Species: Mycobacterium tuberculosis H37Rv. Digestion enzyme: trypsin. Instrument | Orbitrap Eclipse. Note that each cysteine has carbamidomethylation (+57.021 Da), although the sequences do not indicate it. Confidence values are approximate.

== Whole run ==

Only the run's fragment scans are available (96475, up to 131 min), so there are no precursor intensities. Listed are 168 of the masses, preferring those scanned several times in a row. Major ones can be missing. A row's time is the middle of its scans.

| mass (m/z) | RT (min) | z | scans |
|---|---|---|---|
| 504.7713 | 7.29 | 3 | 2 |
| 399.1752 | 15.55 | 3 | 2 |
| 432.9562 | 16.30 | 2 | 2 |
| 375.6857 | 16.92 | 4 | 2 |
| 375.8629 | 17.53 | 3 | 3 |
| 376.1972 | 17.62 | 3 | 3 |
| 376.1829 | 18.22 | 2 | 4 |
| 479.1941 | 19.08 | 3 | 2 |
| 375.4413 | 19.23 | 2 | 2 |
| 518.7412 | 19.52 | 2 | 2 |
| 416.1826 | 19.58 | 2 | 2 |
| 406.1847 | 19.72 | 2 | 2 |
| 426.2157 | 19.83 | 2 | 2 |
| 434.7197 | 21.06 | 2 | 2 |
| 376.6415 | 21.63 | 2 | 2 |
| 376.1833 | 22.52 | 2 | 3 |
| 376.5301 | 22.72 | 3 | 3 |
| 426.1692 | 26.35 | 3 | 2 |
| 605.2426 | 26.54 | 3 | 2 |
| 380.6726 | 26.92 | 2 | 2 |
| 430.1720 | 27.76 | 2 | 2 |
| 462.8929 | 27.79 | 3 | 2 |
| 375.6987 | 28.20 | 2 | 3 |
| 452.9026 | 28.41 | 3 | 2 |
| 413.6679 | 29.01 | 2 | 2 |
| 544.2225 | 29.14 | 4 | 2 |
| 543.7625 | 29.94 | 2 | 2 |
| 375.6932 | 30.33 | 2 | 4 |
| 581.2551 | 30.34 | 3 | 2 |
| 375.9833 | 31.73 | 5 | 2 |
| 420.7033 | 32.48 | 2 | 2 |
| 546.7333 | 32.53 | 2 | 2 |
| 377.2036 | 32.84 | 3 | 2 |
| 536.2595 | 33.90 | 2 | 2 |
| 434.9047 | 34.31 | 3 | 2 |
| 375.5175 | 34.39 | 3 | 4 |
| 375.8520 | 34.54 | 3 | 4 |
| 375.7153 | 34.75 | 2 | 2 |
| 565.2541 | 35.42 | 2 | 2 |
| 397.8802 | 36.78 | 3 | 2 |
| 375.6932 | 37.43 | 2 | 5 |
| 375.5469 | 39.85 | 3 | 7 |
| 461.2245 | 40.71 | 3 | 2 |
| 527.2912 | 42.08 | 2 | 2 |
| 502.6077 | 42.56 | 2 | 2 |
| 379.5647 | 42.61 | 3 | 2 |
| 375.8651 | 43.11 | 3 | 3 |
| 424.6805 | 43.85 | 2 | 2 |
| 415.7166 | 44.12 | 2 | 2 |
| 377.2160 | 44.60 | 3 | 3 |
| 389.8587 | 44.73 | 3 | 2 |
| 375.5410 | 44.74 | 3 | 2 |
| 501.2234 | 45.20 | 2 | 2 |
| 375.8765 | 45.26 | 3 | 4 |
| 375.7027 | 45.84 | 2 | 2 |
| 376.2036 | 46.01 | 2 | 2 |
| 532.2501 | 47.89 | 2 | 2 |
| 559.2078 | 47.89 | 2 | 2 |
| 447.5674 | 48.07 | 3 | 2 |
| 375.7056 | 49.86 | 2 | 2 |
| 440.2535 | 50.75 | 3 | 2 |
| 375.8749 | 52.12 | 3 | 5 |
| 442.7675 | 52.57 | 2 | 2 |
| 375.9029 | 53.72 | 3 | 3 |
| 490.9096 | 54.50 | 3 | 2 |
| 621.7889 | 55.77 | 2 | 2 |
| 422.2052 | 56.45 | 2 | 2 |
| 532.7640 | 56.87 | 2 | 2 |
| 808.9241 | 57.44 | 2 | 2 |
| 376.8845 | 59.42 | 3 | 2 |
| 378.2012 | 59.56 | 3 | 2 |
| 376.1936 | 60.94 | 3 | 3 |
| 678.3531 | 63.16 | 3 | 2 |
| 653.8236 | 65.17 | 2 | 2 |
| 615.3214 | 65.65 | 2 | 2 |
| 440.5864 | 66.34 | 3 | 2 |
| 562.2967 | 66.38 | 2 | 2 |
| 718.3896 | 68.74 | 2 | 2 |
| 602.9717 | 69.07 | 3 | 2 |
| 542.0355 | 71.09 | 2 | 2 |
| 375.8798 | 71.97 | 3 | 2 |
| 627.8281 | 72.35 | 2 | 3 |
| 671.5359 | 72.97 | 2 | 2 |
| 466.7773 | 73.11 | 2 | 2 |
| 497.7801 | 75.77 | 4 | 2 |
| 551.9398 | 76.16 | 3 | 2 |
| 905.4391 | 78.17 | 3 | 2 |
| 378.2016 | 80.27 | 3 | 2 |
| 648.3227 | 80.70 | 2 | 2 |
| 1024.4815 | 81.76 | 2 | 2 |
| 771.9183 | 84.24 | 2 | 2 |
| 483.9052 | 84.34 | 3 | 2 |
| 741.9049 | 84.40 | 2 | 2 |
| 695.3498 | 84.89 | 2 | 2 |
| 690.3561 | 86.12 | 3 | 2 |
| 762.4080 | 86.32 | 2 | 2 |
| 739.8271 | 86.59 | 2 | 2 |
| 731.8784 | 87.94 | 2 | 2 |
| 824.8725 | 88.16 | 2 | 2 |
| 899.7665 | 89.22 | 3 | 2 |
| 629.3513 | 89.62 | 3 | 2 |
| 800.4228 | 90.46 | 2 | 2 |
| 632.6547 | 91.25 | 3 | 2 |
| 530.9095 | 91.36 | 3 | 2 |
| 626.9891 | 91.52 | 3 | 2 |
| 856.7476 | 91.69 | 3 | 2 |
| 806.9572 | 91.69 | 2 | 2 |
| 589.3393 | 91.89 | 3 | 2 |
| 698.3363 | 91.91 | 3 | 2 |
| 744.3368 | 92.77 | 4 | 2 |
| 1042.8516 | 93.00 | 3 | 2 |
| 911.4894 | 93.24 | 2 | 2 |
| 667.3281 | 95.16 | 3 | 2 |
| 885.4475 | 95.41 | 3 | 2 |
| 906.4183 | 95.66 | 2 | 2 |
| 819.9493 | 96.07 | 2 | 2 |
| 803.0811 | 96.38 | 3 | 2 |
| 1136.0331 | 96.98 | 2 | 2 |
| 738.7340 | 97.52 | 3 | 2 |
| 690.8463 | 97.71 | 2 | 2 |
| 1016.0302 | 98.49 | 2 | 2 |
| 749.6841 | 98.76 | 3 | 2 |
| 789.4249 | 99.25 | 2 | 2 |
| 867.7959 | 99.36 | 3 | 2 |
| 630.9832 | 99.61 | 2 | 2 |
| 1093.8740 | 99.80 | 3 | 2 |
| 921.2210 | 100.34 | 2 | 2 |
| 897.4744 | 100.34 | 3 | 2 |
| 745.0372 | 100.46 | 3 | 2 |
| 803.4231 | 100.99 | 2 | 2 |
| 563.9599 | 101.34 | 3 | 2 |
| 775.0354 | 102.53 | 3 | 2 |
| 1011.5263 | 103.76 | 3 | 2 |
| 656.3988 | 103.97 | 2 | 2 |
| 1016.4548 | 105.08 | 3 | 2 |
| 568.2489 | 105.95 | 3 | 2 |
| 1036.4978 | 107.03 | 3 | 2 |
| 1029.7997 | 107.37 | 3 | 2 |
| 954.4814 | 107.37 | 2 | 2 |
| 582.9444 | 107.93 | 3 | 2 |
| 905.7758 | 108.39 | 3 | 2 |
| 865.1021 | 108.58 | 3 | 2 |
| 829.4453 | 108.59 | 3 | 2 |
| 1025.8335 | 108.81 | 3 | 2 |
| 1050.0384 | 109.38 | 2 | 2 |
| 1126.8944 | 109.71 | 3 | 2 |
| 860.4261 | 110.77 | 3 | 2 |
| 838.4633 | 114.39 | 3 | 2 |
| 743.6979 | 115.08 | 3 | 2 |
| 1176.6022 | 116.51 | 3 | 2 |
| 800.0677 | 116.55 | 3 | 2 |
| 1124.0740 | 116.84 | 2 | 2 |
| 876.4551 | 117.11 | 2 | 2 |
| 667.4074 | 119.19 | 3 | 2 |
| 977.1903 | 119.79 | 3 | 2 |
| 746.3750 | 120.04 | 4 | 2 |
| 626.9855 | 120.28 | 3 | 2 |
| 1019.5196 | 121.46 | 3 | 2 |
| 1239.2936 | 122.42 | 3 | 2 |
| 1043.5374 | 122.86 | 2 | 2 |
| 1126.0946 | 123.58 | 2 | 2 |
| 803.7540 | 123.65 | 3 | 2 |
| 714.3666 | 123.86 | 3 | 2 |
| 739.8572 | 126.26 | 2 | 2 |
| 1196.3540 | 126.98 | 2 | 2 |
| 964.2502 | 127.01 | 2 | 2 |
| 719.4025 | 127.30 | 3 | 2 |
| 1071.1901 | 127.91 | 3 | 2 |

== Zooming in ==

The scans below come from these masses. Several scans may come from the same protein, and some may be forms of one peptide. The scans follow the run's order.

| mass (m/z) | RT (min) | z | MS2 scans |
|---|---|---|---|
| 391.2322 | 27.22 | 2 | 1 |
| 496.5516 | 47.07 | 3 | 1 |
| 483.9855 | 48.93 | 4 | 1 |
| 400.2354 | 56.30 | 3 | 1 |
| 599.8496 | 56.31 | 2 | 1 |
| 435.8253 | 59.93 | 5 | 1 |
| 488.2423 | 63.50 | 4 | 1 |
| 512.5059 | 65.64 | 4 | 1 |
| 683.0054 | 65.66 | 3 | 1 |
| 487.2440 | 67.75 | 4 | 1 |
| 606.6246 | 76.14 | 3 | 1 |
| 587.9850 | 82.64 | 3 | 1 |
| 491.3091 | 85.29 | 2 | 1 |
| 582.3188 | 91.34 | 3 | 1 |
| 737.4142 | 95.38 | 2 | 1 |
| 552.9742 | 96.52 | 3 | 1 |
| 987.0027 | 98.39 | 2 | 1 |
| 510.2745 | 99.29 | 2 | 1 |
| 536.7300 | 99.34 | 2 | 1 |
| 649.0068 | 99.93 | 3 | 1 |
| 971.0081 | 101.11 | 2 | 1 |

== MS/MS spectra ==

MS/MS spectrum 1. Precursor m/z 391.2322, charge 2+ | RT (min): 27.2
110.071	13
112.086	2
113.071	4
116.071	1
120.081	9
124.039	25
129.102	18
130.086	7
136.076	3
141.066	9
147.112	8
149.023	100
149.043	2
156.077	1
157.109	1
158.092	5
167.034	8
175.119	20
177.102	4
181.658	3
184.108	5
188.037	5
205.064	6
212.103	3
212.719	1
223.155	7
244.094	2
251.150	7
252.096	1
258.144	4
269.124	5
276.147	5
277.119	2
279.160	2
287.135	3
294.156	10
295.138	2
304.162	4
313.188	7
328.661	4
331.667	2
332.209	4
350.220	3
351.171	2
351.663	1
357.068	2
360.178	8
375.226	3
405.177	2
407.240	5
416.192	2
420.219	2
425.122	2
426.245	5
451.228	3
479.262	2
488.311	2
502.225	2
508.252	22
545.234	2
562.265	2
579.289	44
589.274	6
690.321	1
Peptide call: GVHIVEK [90%]
Annotation: 110.07 is immonium H, 129.10 is a2, 130.09 is y1-NH3, 147.11 is y1, 258.14 is y2-H2O, 276.15 is b3-H2O, 294.16 is b3, 313.19 is y5²⁺, 375.23 is y3, 407.24 is b4, 488.31 is y4

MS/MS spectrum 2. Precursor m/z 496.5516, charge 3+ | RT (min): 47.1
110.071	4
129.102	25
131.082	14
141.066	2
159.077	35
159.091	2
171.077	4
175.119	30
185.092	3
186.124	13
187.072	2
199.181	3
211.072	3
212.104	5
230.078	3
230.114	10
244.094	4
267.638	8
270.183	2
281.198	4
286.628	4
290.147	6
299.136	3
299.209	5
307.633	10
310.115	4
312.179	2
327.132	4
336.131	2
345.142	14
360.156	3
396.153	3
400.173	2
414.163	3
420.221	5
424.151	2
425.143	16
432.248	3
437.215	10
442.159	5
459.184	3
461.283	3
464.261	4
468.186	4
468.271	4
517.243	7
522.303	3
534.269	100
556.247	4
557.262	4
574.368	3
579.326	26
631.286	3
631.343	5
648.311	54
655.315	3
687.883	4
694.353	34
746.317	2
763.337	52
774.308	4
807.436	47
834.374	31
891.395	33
Peptide call: EHSYWEVDEHR at M+1 [30%]; none of these [70%]
Annotation: 110.07 is immonium H, 159.09 is immonium W, 175.12 is y1, 312.18 is y2, 336.13 is b3-H2O, 556.25 is y4, 655.32 is y5

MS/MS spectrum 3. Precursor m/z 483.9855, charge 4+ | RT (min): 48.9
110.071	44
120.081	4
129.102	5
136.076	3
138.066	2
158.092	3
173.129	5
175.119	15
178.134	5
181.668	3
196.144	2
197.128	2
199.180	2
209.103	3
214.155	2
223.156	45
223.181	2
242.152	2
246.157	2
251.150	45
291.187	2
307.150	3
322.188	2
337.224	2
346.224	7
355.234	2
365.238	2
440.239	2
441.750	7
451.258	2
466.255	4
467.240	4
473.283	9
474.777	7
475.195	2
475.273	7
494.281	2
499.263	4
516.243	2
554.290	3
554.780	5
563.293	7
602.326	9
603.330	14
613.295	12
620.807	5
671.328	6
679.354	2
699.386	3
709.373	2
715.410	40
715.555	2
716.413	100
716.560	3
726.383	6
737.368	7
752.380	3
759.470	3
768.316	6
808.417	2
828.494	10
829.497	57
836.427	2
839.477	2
Peptide call: GGSSGFVTDQDTAELHRR [90%]
Annotation: 110.07 is immonium H, 120.08 is immonium F, 158.09 is y1-NH3, 175.12 is y1, 291.19 is y4²⁺, 441.75 is y7²⁺, 451.26 is y3-NH3, 475.20 is b6-H2O, 499.26 is y8²⁺, 554.29 is y9-H2O²⁺, 554.78 is y9-NH3²⁺, 563.29 is y9²⁺, 620.81 is y10²⁺, 671.33 is y11²⁺
Likely also present: HLLEANLR, 2+, precursor 483.28. Ions: 251.15 is b2, 473.28 is y4, 602.33 is y5, 715.41 is y6, 828.49 is y7

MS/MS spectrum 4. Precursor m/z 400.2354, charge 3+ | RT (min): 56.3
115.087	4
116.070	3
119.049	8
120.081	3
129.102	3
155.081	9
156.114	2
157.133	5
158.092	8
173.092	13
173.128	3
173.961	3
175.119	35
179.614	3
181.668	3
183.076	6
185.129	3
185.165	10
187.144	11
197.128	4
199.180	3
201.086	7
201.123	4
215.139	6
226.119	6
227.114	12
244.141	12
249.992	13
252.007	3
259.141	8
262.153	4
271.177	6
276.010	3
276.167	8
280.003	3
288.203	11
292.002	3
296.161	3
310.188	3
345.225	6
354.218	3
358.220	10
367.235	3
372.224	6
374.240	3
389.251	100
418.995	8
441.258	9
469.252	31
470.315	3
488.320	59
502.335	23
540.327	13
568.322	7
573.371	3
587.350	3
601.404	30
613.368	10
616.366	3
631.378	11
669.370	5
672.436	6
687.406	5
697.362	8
Peptide call: SRPQVELLTR [99%]
Annotation: 158.09 is y1-NH3, 175.12 is y1, 187.14 is internal LT-CO, 197.13 is internal LT-H2O, 215.14 is internal LT, 226.12 is internal PQ, 227.11 is b2-NH3, 244.14 is b2, 259.14 is y2-NH3, 276.17 is y2, 372.22 is y3-NH3, 389.25 is y3, 441.26 is a4, 469.25 is b4, 502.34 is y4, 540.33 is a5, 568.32 is b5, 613.37 is y5-H2O, 631.38 is y5, 669.37 is a6, 697.36 is b6

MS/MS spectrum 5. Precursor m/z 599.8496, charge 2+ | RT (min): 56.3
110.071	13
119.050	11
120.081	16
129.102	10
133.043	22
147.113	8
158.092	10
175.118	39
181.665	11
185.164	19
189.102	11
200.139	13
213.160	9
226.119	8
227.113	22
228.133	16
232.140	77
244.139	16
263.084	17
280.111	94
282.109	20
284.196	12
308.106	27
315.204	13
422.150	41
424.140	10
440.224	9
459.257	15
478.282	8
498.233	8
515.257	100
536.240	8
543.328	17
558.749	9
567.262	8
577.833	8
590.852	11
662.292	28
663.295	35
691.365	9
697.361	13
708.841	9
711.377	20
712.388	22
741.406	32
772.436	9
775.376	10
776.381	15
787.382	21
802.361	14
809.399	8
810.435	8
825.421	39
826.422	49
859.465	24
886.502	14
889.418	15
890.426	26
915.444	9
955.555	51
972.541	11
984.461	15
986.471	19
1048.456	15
The same neutral mass as scan 4, at another charge and at about the same time. Recurring here: scan 4's b2, b6 and y1.
Peptide call: SRPQVELLTR [90%]
Annotation: 158.09 is y1-NH3, 175.12 is y1, 227.11 is b2-NH3, 244.14 is b2, 478.28 is y8²⁺, 697.36 is b6, 955.56 is y8
Likely also present: CFNIM(+15.99)PADGR, 2+, precursor 598.76. Ions: 232.14 is y2, 308.11 is b2, 422.15 is b3, 515.26 is y5, 662.29 is y6, 775.38 is y7, 889.42 is y8

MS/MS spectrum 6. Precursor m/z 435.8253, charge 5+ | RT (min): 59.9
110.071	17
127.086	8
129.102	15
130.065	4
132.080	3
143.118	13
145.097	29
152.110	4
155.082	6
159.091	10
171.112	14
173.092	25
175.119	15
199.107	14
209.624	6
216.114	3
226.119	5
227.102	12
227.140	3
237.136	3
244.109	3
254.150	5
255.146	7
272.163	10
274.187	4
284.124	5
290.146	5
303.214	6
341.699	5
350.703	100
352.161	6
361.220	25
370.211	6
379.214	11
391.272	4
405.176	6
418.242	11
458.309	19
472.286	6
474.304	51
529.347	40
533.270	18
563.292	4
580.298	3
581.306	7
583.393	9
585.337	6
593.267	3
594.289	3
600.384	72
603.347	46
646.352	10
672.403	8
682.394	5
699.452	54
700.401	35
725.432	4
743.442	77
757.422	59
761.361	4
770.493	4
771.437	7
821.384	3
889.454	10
Peptide call: TKDVHIGPSDHVGWLDDRK [90%]
Annotation: 110.07 is immonium H, 129.10 is y1-H2O, 152.11 is y2²⁺, 159.09 is immonium W, 173.09 is b3²⁺, 209.62 is y3²⁺, 303.21 is y2, 418.24 is y3, 533.27 is y4, 563.29 is y9²⁺, 581.31 is b5, 594.29 is b11²⁺, 646.35 is y5, 889.45 is y7
Likely also present: LGPELSVR, 2+, precursor 435.76. Ions: 171.11 is b2, 175.12 is y1, 274.19 is y2, 361.22 is y3, 474.30 is y4, 603.35 is y5, 700.40 is y6, 757.42 is y7

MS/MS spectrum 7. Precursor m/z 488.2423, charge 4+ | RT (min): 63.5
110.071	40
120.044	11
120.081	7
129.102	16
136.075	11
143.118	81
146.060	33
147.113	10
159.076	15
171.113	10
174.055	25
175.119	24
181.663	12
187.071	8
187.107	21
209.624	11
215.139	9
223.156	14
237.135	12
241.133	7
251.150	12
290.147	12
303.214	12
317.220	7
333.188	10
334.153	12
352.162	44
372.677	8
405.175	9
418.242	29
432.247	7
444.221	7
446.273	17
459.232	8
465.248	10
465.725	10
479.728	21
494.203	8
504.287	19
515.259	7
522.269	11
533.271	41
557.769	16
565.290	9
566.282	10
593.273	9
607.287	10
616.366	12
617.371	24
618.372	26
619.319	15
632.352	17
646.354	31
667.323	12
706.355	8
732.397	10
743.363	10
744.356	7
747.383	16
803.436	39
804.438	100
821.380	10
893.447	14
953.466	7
Against scan 6, this peptide measures about 225.15 Da lighter. Shared peaks include that scan's y2, y3, y3²⁺, y4 and y5.
Peptide call: DVHIGPSDHVGW(+3.99)LDDRK [90%]
Annotation: 110.07 is immonium H, 129.10 is y1-H2O, 147.11 is y1, 187.11 is a2, 209.62 is y3²⁺, 303.21 is y2, 334.15 is b3-H2O, 352.16 is b3, 418.24 is y3, 465.25 is b4, 479.73 is b9²⁺, 515.26 is y4-H2O, 522.27 is b5, 533.27 is y4, 557.77 is b11²⁺, 565.29 is y9²⁺, 593.27 is internal PSDHVG, 619.32 is b6, 646.35 is y5, 706.36 is b7, 743.36 is y13²⁺, 821.38 is b8, 893.45 is y7

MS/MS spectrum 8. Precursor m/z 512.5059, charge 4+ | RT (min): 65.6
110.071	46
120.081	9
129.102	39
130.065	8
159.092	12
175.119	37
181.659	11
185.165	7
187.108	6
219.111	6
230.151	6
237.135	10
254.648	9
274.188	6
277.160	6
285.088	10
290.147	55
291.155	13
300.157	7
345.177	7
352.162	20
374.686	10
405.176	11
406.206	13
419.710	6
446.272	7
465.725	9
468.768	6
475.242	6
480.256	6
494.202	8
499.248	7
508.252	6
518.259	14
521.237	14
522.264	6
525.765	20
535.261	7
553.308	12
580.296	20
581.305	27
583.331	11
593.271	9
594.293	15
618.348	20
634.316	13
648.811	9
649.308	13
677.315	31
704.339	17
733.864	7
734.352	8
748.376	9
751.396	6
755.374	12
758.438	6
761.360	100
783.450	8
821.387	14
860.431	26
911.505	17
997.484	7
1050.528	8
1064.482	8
Against scan 6, the neutral mass is about 128.10 Da lighter. The peaks in common include that scan's b5 and b11²⁺. Moved by the same mass: that scan's y2 to 175.12 (y1 here), y3 to 290.15 (y2 here), y4 to 405.18 (y3 here), y5 to 518.26 (y4 here), y7 to 761.36 (y6 here).
Peptide call: TKDVHIGPSDHVGWLDDR [99%]
Annotation: 110.07 is immonium H, 159.09 is immonium W, 175.12 is y1, 230.15 is b2, 237.14 is internal VH, 290.15 is y2, 291.16 is b5²⁺, 345.18 is b3, 352.16 is internal DVH, 405.18 is y3, 480.26 is internal KDVH, 499.25 is y8²⁺, 508.25 is prec-NH3⁴⁺, 518.26 is y4, 525.77 is b10²⁺, 535.26 is y14³⁺, 553.31 is a5, 581.31 is b5, 593.27 is internal PSDHVG, 594.29 is b11²⁺, 648.81 is y11²⁺, 649.31 is y11²⁺ 13C, 677.32 is y12²⁺, 704.34 is y5, 733.86 is y13²⁺, 761.36 is y6, 860.43 is y7, 997.48 is y8, 1050.53 is b10

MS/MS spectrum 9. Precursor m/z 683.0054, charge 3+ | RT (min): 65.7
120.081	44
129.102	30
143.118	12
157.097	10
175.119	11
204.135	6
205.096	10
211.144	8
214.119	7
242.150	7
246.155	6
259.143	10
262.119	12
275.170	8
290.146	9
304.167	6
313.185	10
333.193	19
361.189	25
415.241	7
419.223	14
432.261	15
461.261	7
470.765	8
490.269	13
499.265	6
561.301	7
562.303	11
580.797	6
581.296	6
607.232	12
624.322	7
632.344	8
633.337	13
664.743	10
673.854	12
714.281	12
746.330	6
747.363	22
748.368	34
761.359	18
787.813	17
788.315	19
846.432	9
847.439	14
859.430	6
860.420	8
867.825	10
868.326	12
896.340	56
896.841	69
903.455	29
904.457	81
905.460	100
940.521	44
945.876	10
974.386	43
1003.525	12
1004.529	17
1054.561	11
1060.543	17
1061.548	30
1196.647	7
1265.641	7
The same neutral mass as scan 8, at another charge and at about the same time. Recurring here: scan 8's b5, y1, y2, y6 and y7.
Peptide call: TKDVHIGPSDHVGWLDDR [90%]
Annotation: 175.12 is y1, 290.15 is y2, 581.30 is b5, 761.36 is y6, 860.42 is y7
Likely also present: VGFGVGVDAAAGSAGK, 2+, precursor 681.85. Ions: 157.10 is b2, 204.14 is y2, 275.17 is y3, 304.17 is b3, 361.19 is b4, 419.22 is y5, 561.30 is y7, 747.36 is y9, 846.43 is y10, 903.46 is y11

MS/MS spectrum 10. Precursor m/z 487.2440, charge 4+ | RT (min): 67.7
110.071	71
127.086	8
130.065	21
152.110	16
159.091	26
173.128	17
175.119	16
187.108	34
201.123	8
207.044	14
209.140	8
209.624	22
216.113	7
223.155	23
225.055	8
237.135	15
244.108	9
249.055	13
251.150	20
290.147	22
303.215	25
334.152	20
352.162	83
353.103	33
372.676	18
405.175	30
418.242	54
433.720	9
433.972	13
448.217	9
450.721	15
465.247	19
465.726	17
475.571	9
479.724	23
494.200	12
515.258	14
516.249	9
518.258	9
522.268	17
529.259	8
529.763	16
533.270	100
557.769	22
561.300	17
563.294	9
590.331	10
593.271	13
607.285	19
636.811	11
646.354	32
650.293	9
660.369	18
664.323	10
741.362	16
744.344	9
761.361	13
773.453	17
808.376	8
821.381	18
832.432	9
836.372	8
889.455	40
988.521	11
Against scan 7, the neutral mass is about 3.99 Da lighter. Shared peaks include scan 7's b8, b9²⁺, b11²⁺, y2, y3, y3²⁺, y4 and y5. Shifted by that mass, divided by the ion's charge: that scan's y7 to 889.46, y9²⁺ to 563.29, y13²⁺ to 741.36.
Peptide call: DVHIGPSDHVGWLDDRK [99%]
Annotation: 110.07 is immonium H, 152.11 is y2²⁺, 159.09 is immonium W, 187.11 is a2, 209.14 is internal VH-CO, 209.62 is y3²⁺, 216.11 is internal GW-CO, 223.16 is internal HI-CO, 237.14 is internal VH, 244.11 is internal GW, 251.15 is internal HI, 303.22 is y2, 334.15 is b3-H2O, 352.16 is b3, 418.24 is y3, 433.72 is y15⁴⁺, 433.97 is y15⁴⁺ 13C, 465.25 is b4, 475.57 is y12³⁺, 479.72 is b9²⁺, 515.26 is y4-H2O, 522.27 is b5, 529.26 is b10²⁺, 533.27 is y4, 557.77 is b11²⁺, 563.29 is y9²⁺, 593.27 is internal PSDHVG, 646.35 is y5, 664.32 is y11²⁺, 741.36 is y13²⁺, 821.38 is b8, 832.43 is y6, 889.46 is y7, 988.52 is y8
Likely also present: SIIVLSEGR, 2+, precursor 487.29. Ions: 175.12 is y1, 201.12 is b2, 448.22 is y4, 561.30 is y5, 660.37 is y6, 773.45 is y7

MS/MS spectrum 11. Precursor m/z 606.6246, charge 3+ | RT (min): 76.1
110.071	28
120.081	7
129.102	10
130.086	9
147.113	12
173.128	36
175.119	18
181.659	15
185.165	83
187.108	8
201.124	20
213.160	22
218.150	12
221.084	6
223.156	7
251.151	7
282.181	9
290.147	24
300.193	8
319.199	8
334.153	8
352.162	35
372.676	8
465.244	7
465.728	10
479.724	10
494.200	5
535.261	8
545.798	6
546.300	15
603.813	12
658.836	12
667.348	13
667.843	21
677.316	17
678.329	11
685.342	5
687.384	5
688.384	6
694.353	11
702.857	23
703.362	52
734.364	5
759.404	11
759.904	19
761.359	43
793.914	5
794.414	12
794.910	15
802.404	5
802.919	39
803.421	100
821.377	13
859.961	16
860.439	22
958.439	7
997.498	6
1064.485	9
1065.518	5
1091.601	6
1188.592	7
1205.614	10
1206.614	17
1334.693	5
Compared with scan 10, this peptide measures about 128.09 Da lighter. Recurring here: scan 10's b3, b4, b8 and b9²⁺. Shifted by that mass, divided by the ion's charge: scan 10's y2 to 175.12 (y1 here), y3 to 290.15 (y2 here), y7 to 761.36 (y6 here), y8 to 860.44 (y7 here), y13²⁺ to 677.32 (y12²⁺ here).
Peptide call: DVHIGPSDHVGWLDDR [90%]
Annotation: 110.07 is immonium H, 175.12 is y1, 187.11 is a2, 290.15 is y2, 334.15 is b3-H2O, 352.16 is b3, 465.24 is b4, 479.72 is b9²⁺, 535.26 is y14³⁺, 677.32 is y12²⁺, 761.36 is y6, 821.38 is b8, 860.44 is y7, 958.44 is b9, 997.50 is y8

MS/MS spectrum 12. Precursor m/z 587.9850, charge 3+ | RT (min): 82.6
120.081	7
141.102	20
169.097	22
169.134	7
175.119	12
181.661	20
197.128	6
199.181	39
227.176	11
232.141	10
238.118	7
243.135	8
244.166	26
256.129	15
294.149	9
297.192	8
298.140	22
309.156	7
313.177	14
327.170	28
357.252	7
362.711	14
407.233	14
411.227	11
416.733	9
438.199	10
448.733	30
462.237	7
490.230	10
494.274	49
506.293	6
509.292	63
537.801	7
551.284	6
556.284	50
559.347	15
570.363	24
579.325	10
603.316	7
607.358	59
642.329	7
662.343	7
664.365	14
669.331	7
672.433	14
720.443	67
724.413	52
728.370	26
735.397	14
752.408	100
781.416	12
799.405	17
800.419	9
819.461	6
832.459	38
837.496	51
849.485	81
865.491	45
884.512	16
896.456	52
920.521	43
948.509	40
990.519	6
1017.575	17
Peptide call: DRGIGGPVIPASAYLM(+15.99)K at M+1 [99%]
Annotation: 238.12 is internal PAS-H2O, 256.13 is internal PAS, 294.15 is y2, 327.17 is b7²⁺, 407.23 is y3, 416.73 is y8-CH4SO²⁺, 448.73 is y8²⁺, 490.23 is internal PASAY, 556.28 is b6, 603.32 is internal PASAYL, 664.37 is y6-CH4SO, 724.41 is a8, 728.37 is y6, 752.41 is b8, 799.41 is y7, 832.46 is y8-CH4SO, 837.50 is a9, 865.49 is b9, 896.46 is y8

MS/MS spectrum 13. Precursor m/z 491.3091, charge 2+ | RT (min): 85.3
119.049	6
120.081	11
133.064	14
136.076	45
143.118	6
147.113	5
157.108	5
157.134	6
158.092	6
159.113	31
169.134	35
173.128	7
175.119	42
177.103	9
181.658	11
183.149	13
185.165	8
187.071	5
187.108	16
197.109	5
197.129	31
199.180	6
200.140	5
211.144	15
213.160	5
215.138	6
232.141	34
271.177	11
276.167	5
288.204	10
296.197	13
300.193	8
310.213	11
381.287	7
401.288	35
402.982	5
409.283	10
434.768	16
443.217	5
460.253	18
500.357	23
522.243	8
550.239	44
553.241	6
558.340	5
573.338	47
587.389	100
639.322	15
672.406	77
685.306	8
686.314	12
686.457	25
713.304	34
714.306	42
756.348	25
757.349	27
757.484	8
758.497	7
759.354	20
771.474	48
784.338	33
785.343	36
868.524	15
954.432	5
Peptide call: LPVVLLDGR [99%]
Annotation: 157.11 is y1-H2O, 158.09 is y1-NH3, 175.12 is y1, 183.15 is a2, 211.14 is b2, 232.14 is y2, 296.20 is internal PVV, 310.21 is b3, 381.29 is a4, 409.28 is b4, 434.77 is y8²⁺, 460.25 is y4, 573.34 is y5, 672.41 is y6, 771.47 is y7, 868.52 is y8

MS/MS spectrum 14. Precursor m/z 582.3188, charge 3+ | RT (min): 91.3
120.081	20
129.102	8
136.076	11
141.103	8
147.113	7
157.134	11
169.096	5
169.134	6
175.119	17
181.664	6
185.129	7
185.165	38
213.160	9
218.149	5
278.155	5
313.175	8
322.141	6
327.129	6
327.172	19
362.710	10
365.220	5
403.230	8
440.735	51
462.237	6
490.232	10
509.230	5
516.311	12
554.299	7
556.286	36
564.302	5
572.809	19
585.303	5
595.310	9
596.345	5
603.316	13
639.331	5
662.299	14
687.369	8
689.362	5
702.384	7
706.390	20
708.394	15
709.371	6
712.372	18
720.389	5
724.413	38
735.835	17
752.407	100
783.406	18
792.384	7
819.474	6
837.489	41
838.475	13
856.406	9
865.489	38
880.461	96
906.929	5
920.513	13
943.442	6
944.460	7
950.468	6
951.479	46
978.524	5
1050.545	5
Peptide call: DRGIGGPVIPASAYLMK [99%]
Annotation: 129.10 is y1-H2O, 136.08 is immonium Y, 141.10 is internal PA-CO, 147.11 is y1, 169.10 is internal PA, 185.17 is internal VI-CO, 213.16 is internal VI, 278.16 is y2, 313.18 is y5²⁺, 322.14 is internal SAY, 327.17 is b7²⁺, 440.74 is y8²⁺, 490.23 is internal PASAY, 554.30 is y4, 556.29 is b6, 603.32 is internal PASAYL, 712.37 is y6, 724.41 is a8, 752.41 is b8, 783.41 is y7, 865.49 is b9, 880.46 is y8

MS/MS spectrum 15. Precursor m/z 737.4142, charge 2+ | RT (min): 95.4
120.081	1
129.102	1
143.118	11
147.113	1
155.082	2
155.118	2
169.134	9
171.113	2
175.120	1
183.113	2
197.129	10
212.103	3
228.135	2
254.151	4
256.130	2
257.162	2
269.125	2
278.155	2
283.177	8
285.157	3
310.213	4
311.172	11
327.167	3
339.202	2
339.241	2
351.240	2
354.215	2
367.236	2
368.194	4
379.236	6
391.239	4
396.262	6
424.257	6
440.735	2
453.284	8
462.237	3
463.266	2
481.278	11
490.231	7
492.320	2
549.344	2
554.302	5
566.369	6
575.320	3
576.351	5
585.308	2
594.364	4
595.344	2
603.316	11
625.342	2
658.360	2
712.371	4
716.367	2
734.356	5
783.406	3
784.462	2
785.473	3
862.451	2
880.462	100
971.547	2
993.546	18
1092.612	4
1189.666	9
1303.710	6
Compared with scan 14, this peptide measures about 271.12 Da lighter. Recurring here: that scan's y1, y2, y4, y6, y7, y8 and y8²⁺. Moved by the same mass: scan 14's b6 to 285.16 (b4 here), b8 to 481.28 (b6 here), b9 to 594.36 (b7 here).
Peptide call: GIGGPVIPASAYLMK [99%]
Annotation: 129.10 is y1-H2O, 143.12 is a2, 147.11 is y1, 155.08 is internal GP, 169.13 is internal PV-CO, 171.11 is b2, 197.13 is internal PV, 212.10 is internal GGP, 228.14 is b3, 254.15 is internal GPV, 256.13 is internal PAS, 257.16 is a4, 278.16 is y2, 285.16 is b4, 310.21 is internal PVI, 311.17 is internal GGPV, 327.17 is internal PASA, 367.24 is internal GPVI, 391.24 is y3, 440.74 is y8²⁺, 453.28 is a6, 463.27 is b6-H2O, 481.28 is b6, 490.23 is internal PASAY, 554.30 is y4, 566.37 is a7, 576.35 is b7-H2O, 594.36 is b7, 603.32 is internal PASAYL, 625.34 is y5, 712.37 is y6, 783.41 is y7, 862.45 is y8-H2O, 880.46 is y8, 993.55 is y9, 1092.61 is y10, 1189.67 is y11, 1303.71 is y13

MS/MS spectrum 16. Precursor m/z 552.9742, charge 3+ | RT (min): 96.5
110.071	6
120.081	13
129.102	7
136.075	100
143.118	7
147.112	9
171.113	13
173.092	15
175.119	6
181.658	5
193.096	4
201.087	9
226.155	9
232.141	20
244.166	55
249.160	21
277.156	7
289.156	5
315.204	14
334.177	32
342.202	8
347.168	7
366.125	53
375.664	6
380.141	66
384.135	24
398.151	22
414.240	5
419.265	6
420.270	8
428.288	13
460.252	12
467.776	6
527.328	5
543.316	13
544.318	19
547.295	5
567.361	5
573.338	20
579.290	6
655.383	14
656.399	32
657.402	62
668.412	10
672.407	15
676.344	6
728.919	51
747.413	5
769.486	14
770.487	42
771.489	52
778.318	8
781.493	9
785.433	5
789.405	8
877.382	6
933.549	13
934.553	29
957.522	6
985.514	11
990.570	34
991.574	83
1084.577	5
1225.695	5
Against scan 13, this peptide measures about 675.30 Da heavier. Shared peaks include scan 13's y1, y2, y4, y5 and y6. Shifted by that mass: that scan's b3 to 985.51 (b9 here), b4 to 1084.58 (b10 here).
Peptide call: AEFGDRLPVVLLDGR [99%]
Annotation: 120.08 is immonium F, 173.09 is a2, 175.12 is y1, 201.09 is b2, 232.14 is y2, 347.17 is y3, 460.25 is y4, 547.30 is prec-NH3³⁺, 573.34 is y5, 655.38 is y12²⁺, 672.41 is y6, 728.92 is y13²⁺, 957.52 is a9, 985.51 is b9, 1084.58 is b10
Likely also present: LGYLLDLAPK, 2+, precursor 551.83. Ions: 147.11 is y1, 171.11 is b2, 244.17 is y2, 315.20 is y3, 334.18 is b3, 428.29 is y4, 543.32 is y5, 656.40 is y6, 769.49 is y7

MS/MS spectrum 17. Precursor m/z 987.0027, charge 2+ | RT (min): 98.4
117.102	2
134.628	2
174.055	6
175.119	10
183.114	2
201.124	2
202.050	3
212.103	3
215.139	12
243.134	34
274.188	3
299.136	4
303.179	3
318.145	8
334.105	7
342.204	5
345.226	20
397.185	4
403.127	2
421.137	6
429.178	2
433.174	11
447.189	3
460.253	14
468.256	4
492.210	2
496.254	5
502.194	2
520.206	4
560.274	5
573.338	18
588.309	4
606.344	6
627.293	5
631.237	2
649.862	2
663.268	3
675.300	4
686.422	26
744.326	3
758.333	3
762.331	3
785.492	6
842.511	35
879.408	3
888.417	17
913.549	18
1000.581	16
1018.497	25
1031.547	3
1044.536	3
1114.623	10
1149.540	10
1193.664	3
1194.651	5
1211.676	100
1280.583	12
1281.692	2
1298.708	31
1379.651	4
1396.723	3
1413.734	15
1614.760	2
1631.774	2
Peptide call: LEVW(+31.99)DSPNSAGVIIDAVR [90%]
Annotation: 175.12 is y1, 212.10 is internal PN, 215.14 is a2, 243.13 is b2, 274.19 is y2, 299.14 is internal SPN, 318.15 is internal VW(+31.99), 334.11 is internal W(+31.99)D, 342.20 is b3, 345.23 is y3, 403.13 is internal W(+31.99)DS-H2O, 421.14 is internal W(+31.99)DS, 429.18 is internal EVW(+31.99)-H2O, 433.17 is internal VW(+31.99)D, 447.19 is internal EVW(+31.99), 460.25 is y4, 520.21 is internal VW(+31.99)DS, 560.27 is b4, 573.34 is y5, 606.34 is y12²⁺, 649.86 is y13²⁺, 675.30 is b5, 686.42 is y6, 744.33 is b6-H2O, 762.33 is b6, 785.49 is y7, 842.51 is y8, 913.55 is y9, 1000.58 is y10, 1114.62 is y11, 1193.66 is y12-H2O, 1194.65 is y12-NH3, 1211.68 is y12, 1281.69 is y13-NH3, 1298.71 is y13, 1396.72 is y14-NH3, 1413.73 is y14

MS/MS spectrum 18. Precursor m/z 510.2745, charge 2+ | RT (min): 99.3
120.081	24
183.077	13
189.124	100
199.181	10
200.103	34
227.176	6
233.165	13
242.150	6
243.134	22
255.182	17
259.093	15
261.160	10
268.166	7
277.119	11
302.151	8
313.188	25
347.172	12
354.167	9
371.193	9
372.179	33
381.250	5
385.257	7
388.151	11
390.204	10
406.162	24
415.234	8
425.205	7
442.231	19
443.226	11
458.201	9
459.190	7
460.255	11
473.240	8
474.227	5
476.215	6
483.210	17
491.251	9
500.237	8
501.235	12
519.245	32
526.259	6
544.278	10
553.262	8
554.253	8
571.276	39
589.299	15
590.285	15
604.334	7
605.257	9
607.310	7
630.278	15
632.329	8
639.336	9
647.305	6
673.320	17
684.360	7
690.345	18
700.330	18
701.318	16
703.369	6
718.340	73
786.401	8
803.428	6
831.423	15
Peptide call: AQLEEFIIG [99%]
Annotation: 120.08 is immonium F, 183.08 is b2-NH3, 189.12 is y2, 199.18 is internal II-CO, 200.10 is b2, 227.18 is internal II, 233.17 is internal FI-CO, 242.15 is internal QL, 243.13 is internal LE, 259.09 is internal EE, 261.16 is internal FI, 277.12 is internal EF, 313.19 is b3, 354.17 is internal LEE-H2O, 371.19 is internal QLE, 372.18 is internal LEE, 388.15 is internal EEF-H2O, 390.20 is internal EFI, 406.16 is internal EEF, 425.21 is b4-NH3, 442.23 is b4, 500.24 is internal QLEE, 519.25 is internal LEEF, 553.26 is b5-H2O, 571.28 is b5, 690.35 is a6, 700.33 is b6-H2O, 701.32 is b6-NH3, 718.34 is b6, 803.43 is a7, 831.42 is b7

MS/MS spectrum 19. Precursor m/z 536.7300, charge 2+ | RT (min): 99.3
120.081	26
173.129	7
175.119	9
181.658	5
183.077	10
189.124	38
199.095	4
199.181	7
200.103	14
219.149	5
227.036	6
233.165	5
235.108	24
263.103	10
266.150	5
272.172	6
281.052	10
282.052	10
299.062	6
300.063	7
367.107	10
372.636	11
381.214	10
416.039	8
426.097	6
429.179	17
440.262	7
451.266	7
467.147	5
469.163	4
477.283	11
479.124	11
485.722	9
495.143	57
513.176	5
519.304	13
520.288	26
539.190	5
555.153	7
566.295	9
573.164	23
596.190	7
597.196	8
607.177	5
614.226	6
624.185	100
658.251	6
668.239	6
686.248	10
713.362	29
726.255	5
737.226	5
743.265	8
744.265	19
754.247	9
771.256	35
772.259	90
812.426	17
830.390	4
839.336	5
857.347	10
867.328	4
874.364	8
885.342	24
Relative to scan 18, the neutral mass is about 52.91 Da heavier. The peaks in common include that scan's b2 and y2. Moved by the same mass: that scan's b4 to 495.14, b5 to 624.19, b6 to 771.26.
Peptide call: AQLEEFIIG and an iron(III) ion in place of three protons (+52.911 Da), position not fixed by the fragments [90%]
Annotation: 120.08 is immonium F, 183.08 is b2-NH3, 189.12 is y2, 200.10 is b2, 467.15 is a4, 495.14 is b4, 596.19 is a5, 624.19 is b5, 771.26 is b6

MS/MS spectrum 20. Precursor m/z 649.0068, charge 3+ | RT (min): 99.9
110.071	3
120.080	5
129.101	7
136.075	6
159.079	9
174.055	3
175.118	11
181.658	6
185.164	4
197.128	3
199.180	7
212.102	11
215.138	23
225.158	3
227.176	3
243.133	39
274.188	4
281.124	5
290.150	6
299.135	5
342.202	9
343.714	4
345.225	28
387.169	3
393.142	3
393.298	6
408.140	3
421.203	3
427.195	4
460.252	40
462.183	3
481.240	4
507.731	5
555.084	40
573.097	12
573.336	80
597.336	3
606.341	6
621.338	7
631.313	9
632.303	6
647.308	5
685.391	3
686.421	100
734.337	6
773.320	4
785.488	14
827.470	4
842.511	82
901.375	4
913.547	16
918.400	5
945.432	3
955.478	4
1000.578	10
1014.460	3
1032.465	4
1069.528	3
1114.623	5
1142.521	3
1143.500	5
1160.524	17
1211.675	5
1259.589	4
Relative to scan 17, the neutral mass is about 27.99 Da lighter. Recurring here: that scan's y6, y7, y8, y9, y10, y11, y12 and y12²⁺. Shifted by that mass: that scan's b5 to 647.31, b6 to 734.34.
Peptide call: LEVW(+3.99)DSPNSAGVIIDAVR [90%]
Annotation: 175.12 is y1, 199.18 is internal II-CO, 212.10 is internal PN, 215.14 is a2, 227.18 is internal II, 243.13 is b2, 274.19 is y2, 281.12 is internal SPN-H2O, 290.15 is internal VW(+3.99), 299.14 is internal SPN, 342.20 is b3, 343.71 is y6²⁺, 345.23 is y3, 393.14 is internal W(+3.99)DS, 427.20 is internal PNSAG, 460.25 is y4, 573.34 is y5, 597.34 is y12-H2O²⁺, 606.34 is y12²⁺, 647.31 is b5, 686.42 is y6, 734.34 is b6, 785.49 is y7, 842.51 is y8, 913.55 is y9, 945.43 is b8, 1000.58 is y10, 1014.46 is b9-H2O, 1032.47 is b9, 1114.62 is y11, 1142.52 is b11-H2O, 1143.50 is b11-NH3, 1160.52 is b11, 1211.68 is y12, 1259.59 is b12

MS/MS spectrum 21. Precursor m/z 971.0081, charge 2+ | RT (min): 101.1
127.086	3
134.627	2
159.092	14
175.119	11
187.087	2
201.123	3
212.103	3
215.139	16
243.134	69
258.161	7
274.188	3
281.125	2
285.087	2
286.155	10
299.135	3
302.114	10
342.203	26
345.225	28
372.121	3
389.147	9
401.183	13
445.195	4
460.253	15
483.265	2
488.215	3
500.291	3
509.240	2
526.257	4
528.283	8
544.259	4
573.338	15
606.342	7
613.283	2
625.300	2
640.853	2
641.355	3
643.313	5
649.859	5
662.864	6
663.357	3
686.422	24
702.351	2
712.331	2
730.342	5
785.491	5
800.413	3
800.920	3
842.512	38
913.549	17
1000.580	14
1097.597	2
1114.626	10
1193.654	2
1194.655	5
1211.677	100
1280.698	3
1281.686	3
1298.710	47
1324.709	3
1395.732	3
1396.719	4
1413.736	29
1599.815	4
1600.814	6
Against scan 20, this peptide measures about 4.00 Da lighter. Recurring here: that scan's y6, y7, y8, y9, y10, y11, y12 and y12²⁺. Shifted by that mass: that scan's b5 to 643.31, b6 to 730.34.
Peptide call: LEVWDSPNSAGVIIDAVR [99%]
Annotation: 159.09 is immonium W, 175.12 is y1, 212.10 is internal PN, 215.14 is a2, 243.13 is b2, 258.16 is internal VW-CO, 274.19 is y2, 281.13 is internal SPN-H2O, 286.16 is internal VW, 299.14 is internal SPN, 302.11 is internal WD, 342.20 is b3, 345.23 is y3, 389.15 is internal WDS, 401.18 is internal VWD, 460.25 is y4, 488.22 is internal VWDS, 500.29 is a4, 528.28 is b4, 573.34 is y5, 606.34 is y12²⁺, 625.30 is b5-H2O, 640.85 is y13-H2O²⁺, 641.36 is y13-H2O²⁺ 13C, 643.31 is b5, 649.86 is y13²⁺, 686.42 is y6, 702.35 is a6, 712.33 is b6-H2O, 730.34 is b6, 785.49 is y7, 800.41 is y15²⁺, 800.92 is y15²⁺ 13C, 842.51 is y8, 913.55 is y9, 1000.58 is y10, 1097.60 is y11-NH3, 1114.63 is y11, 1194.66 is y12-NH3, 1211.68 is y12, 1280.70 is y13-H2O, 1281.69 is y13-NH3, 1298.71 is y13, 1395.73 is y14-H2O, 1396.72 is y14-NH3, 1413.74 is y14, 1599.82 is y15, 1600.81 is y15 13C

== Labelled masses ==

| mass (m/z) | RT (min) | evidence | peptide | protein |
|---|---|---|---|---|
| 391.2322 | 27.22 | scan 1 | GVHIVEK | ino1 |
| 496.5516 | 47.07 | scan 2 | EHSYWEVDEHR at M+1 (only a guess) | Rv0508, if the peptide is right |
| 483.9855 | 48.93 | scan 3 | GGSSGFVTDQDTAELHRR | ino1 |
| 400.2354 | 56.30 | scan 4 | SRPQVELLTR | Rv0508 |
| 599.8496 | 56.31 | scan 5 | SRPQVELLTR | Rv0508 |
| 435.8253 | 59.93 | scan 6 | TKDVHIGPSDHVGWLDDRK | ino1 |
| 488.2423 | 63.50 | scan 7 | DVHIGPSDHVGW(+3.99)LDDRK | ino1 |
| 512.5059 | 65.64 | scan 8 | TKDVHIGPSDHVGWLDDR | ino1 |
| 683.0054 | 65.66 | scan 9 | TKDVHIGPSDHVGWLDDR | ino1 |
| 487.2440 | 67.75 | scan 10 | DVHIGPSDHVGWLDDRK | ino1 |
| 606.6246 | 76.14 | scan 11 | DVHIGPSDHVGWLDDR | ino1 |
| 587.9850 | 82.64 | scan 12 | DRGIGGPVIPASAYLM(+15.99)K at M+1 | ino1 |
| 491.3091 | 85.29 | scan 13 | LPVVLLDGR | Rv0508 |
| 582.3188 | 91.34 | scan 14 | DRGIGGPVIPASAYLMK | ino1 |
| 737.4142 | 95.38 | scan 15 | GIGGPVIPASAYLMK | ino1 |
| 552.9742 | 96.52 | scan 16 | AEFGDRLPVVLLDGR | Rv0508 |
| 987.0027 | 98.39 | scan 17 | LEVW(+31.99)DSPNSAGVIIDAVR | ino1 |
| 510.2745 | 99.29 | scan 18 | AQLEEFIIG | ino1 |
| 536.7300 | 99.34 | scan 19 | AQLEEFIIG and an iron(III) ion in place of three protons (+52.911 Da), position not fixed by the fragments | ino1 |
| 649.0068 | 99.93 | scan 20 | LEVW(+3.99)DSPNSAGVIIDAVR | ino1 |
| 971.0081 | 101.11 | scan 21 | LEVWDSPNSAGVIIDAVR | ino1 |

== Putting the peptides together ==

- Scans 1, 3, 6, 7, 8, 9, 10, 11, 12, 14, 15, 17, 18, 19, 20 and 21: 10 peptides of Myo-inositol-1-phosphate synthase (ino1, A0A0U0QZL1). These scans cover residues 266-284, 306-323, 330-346, 359-367, 639-656 and 662-668 of its 692 residues.
- Scans 4, 5, 13 and 16: 3 peptides of Uncharacterized protein Rv0508 (Rv0508, P9WKS9). These scans cover residues 2-11 and 53-67 of its 97 residues. Scan 2 may belong here too.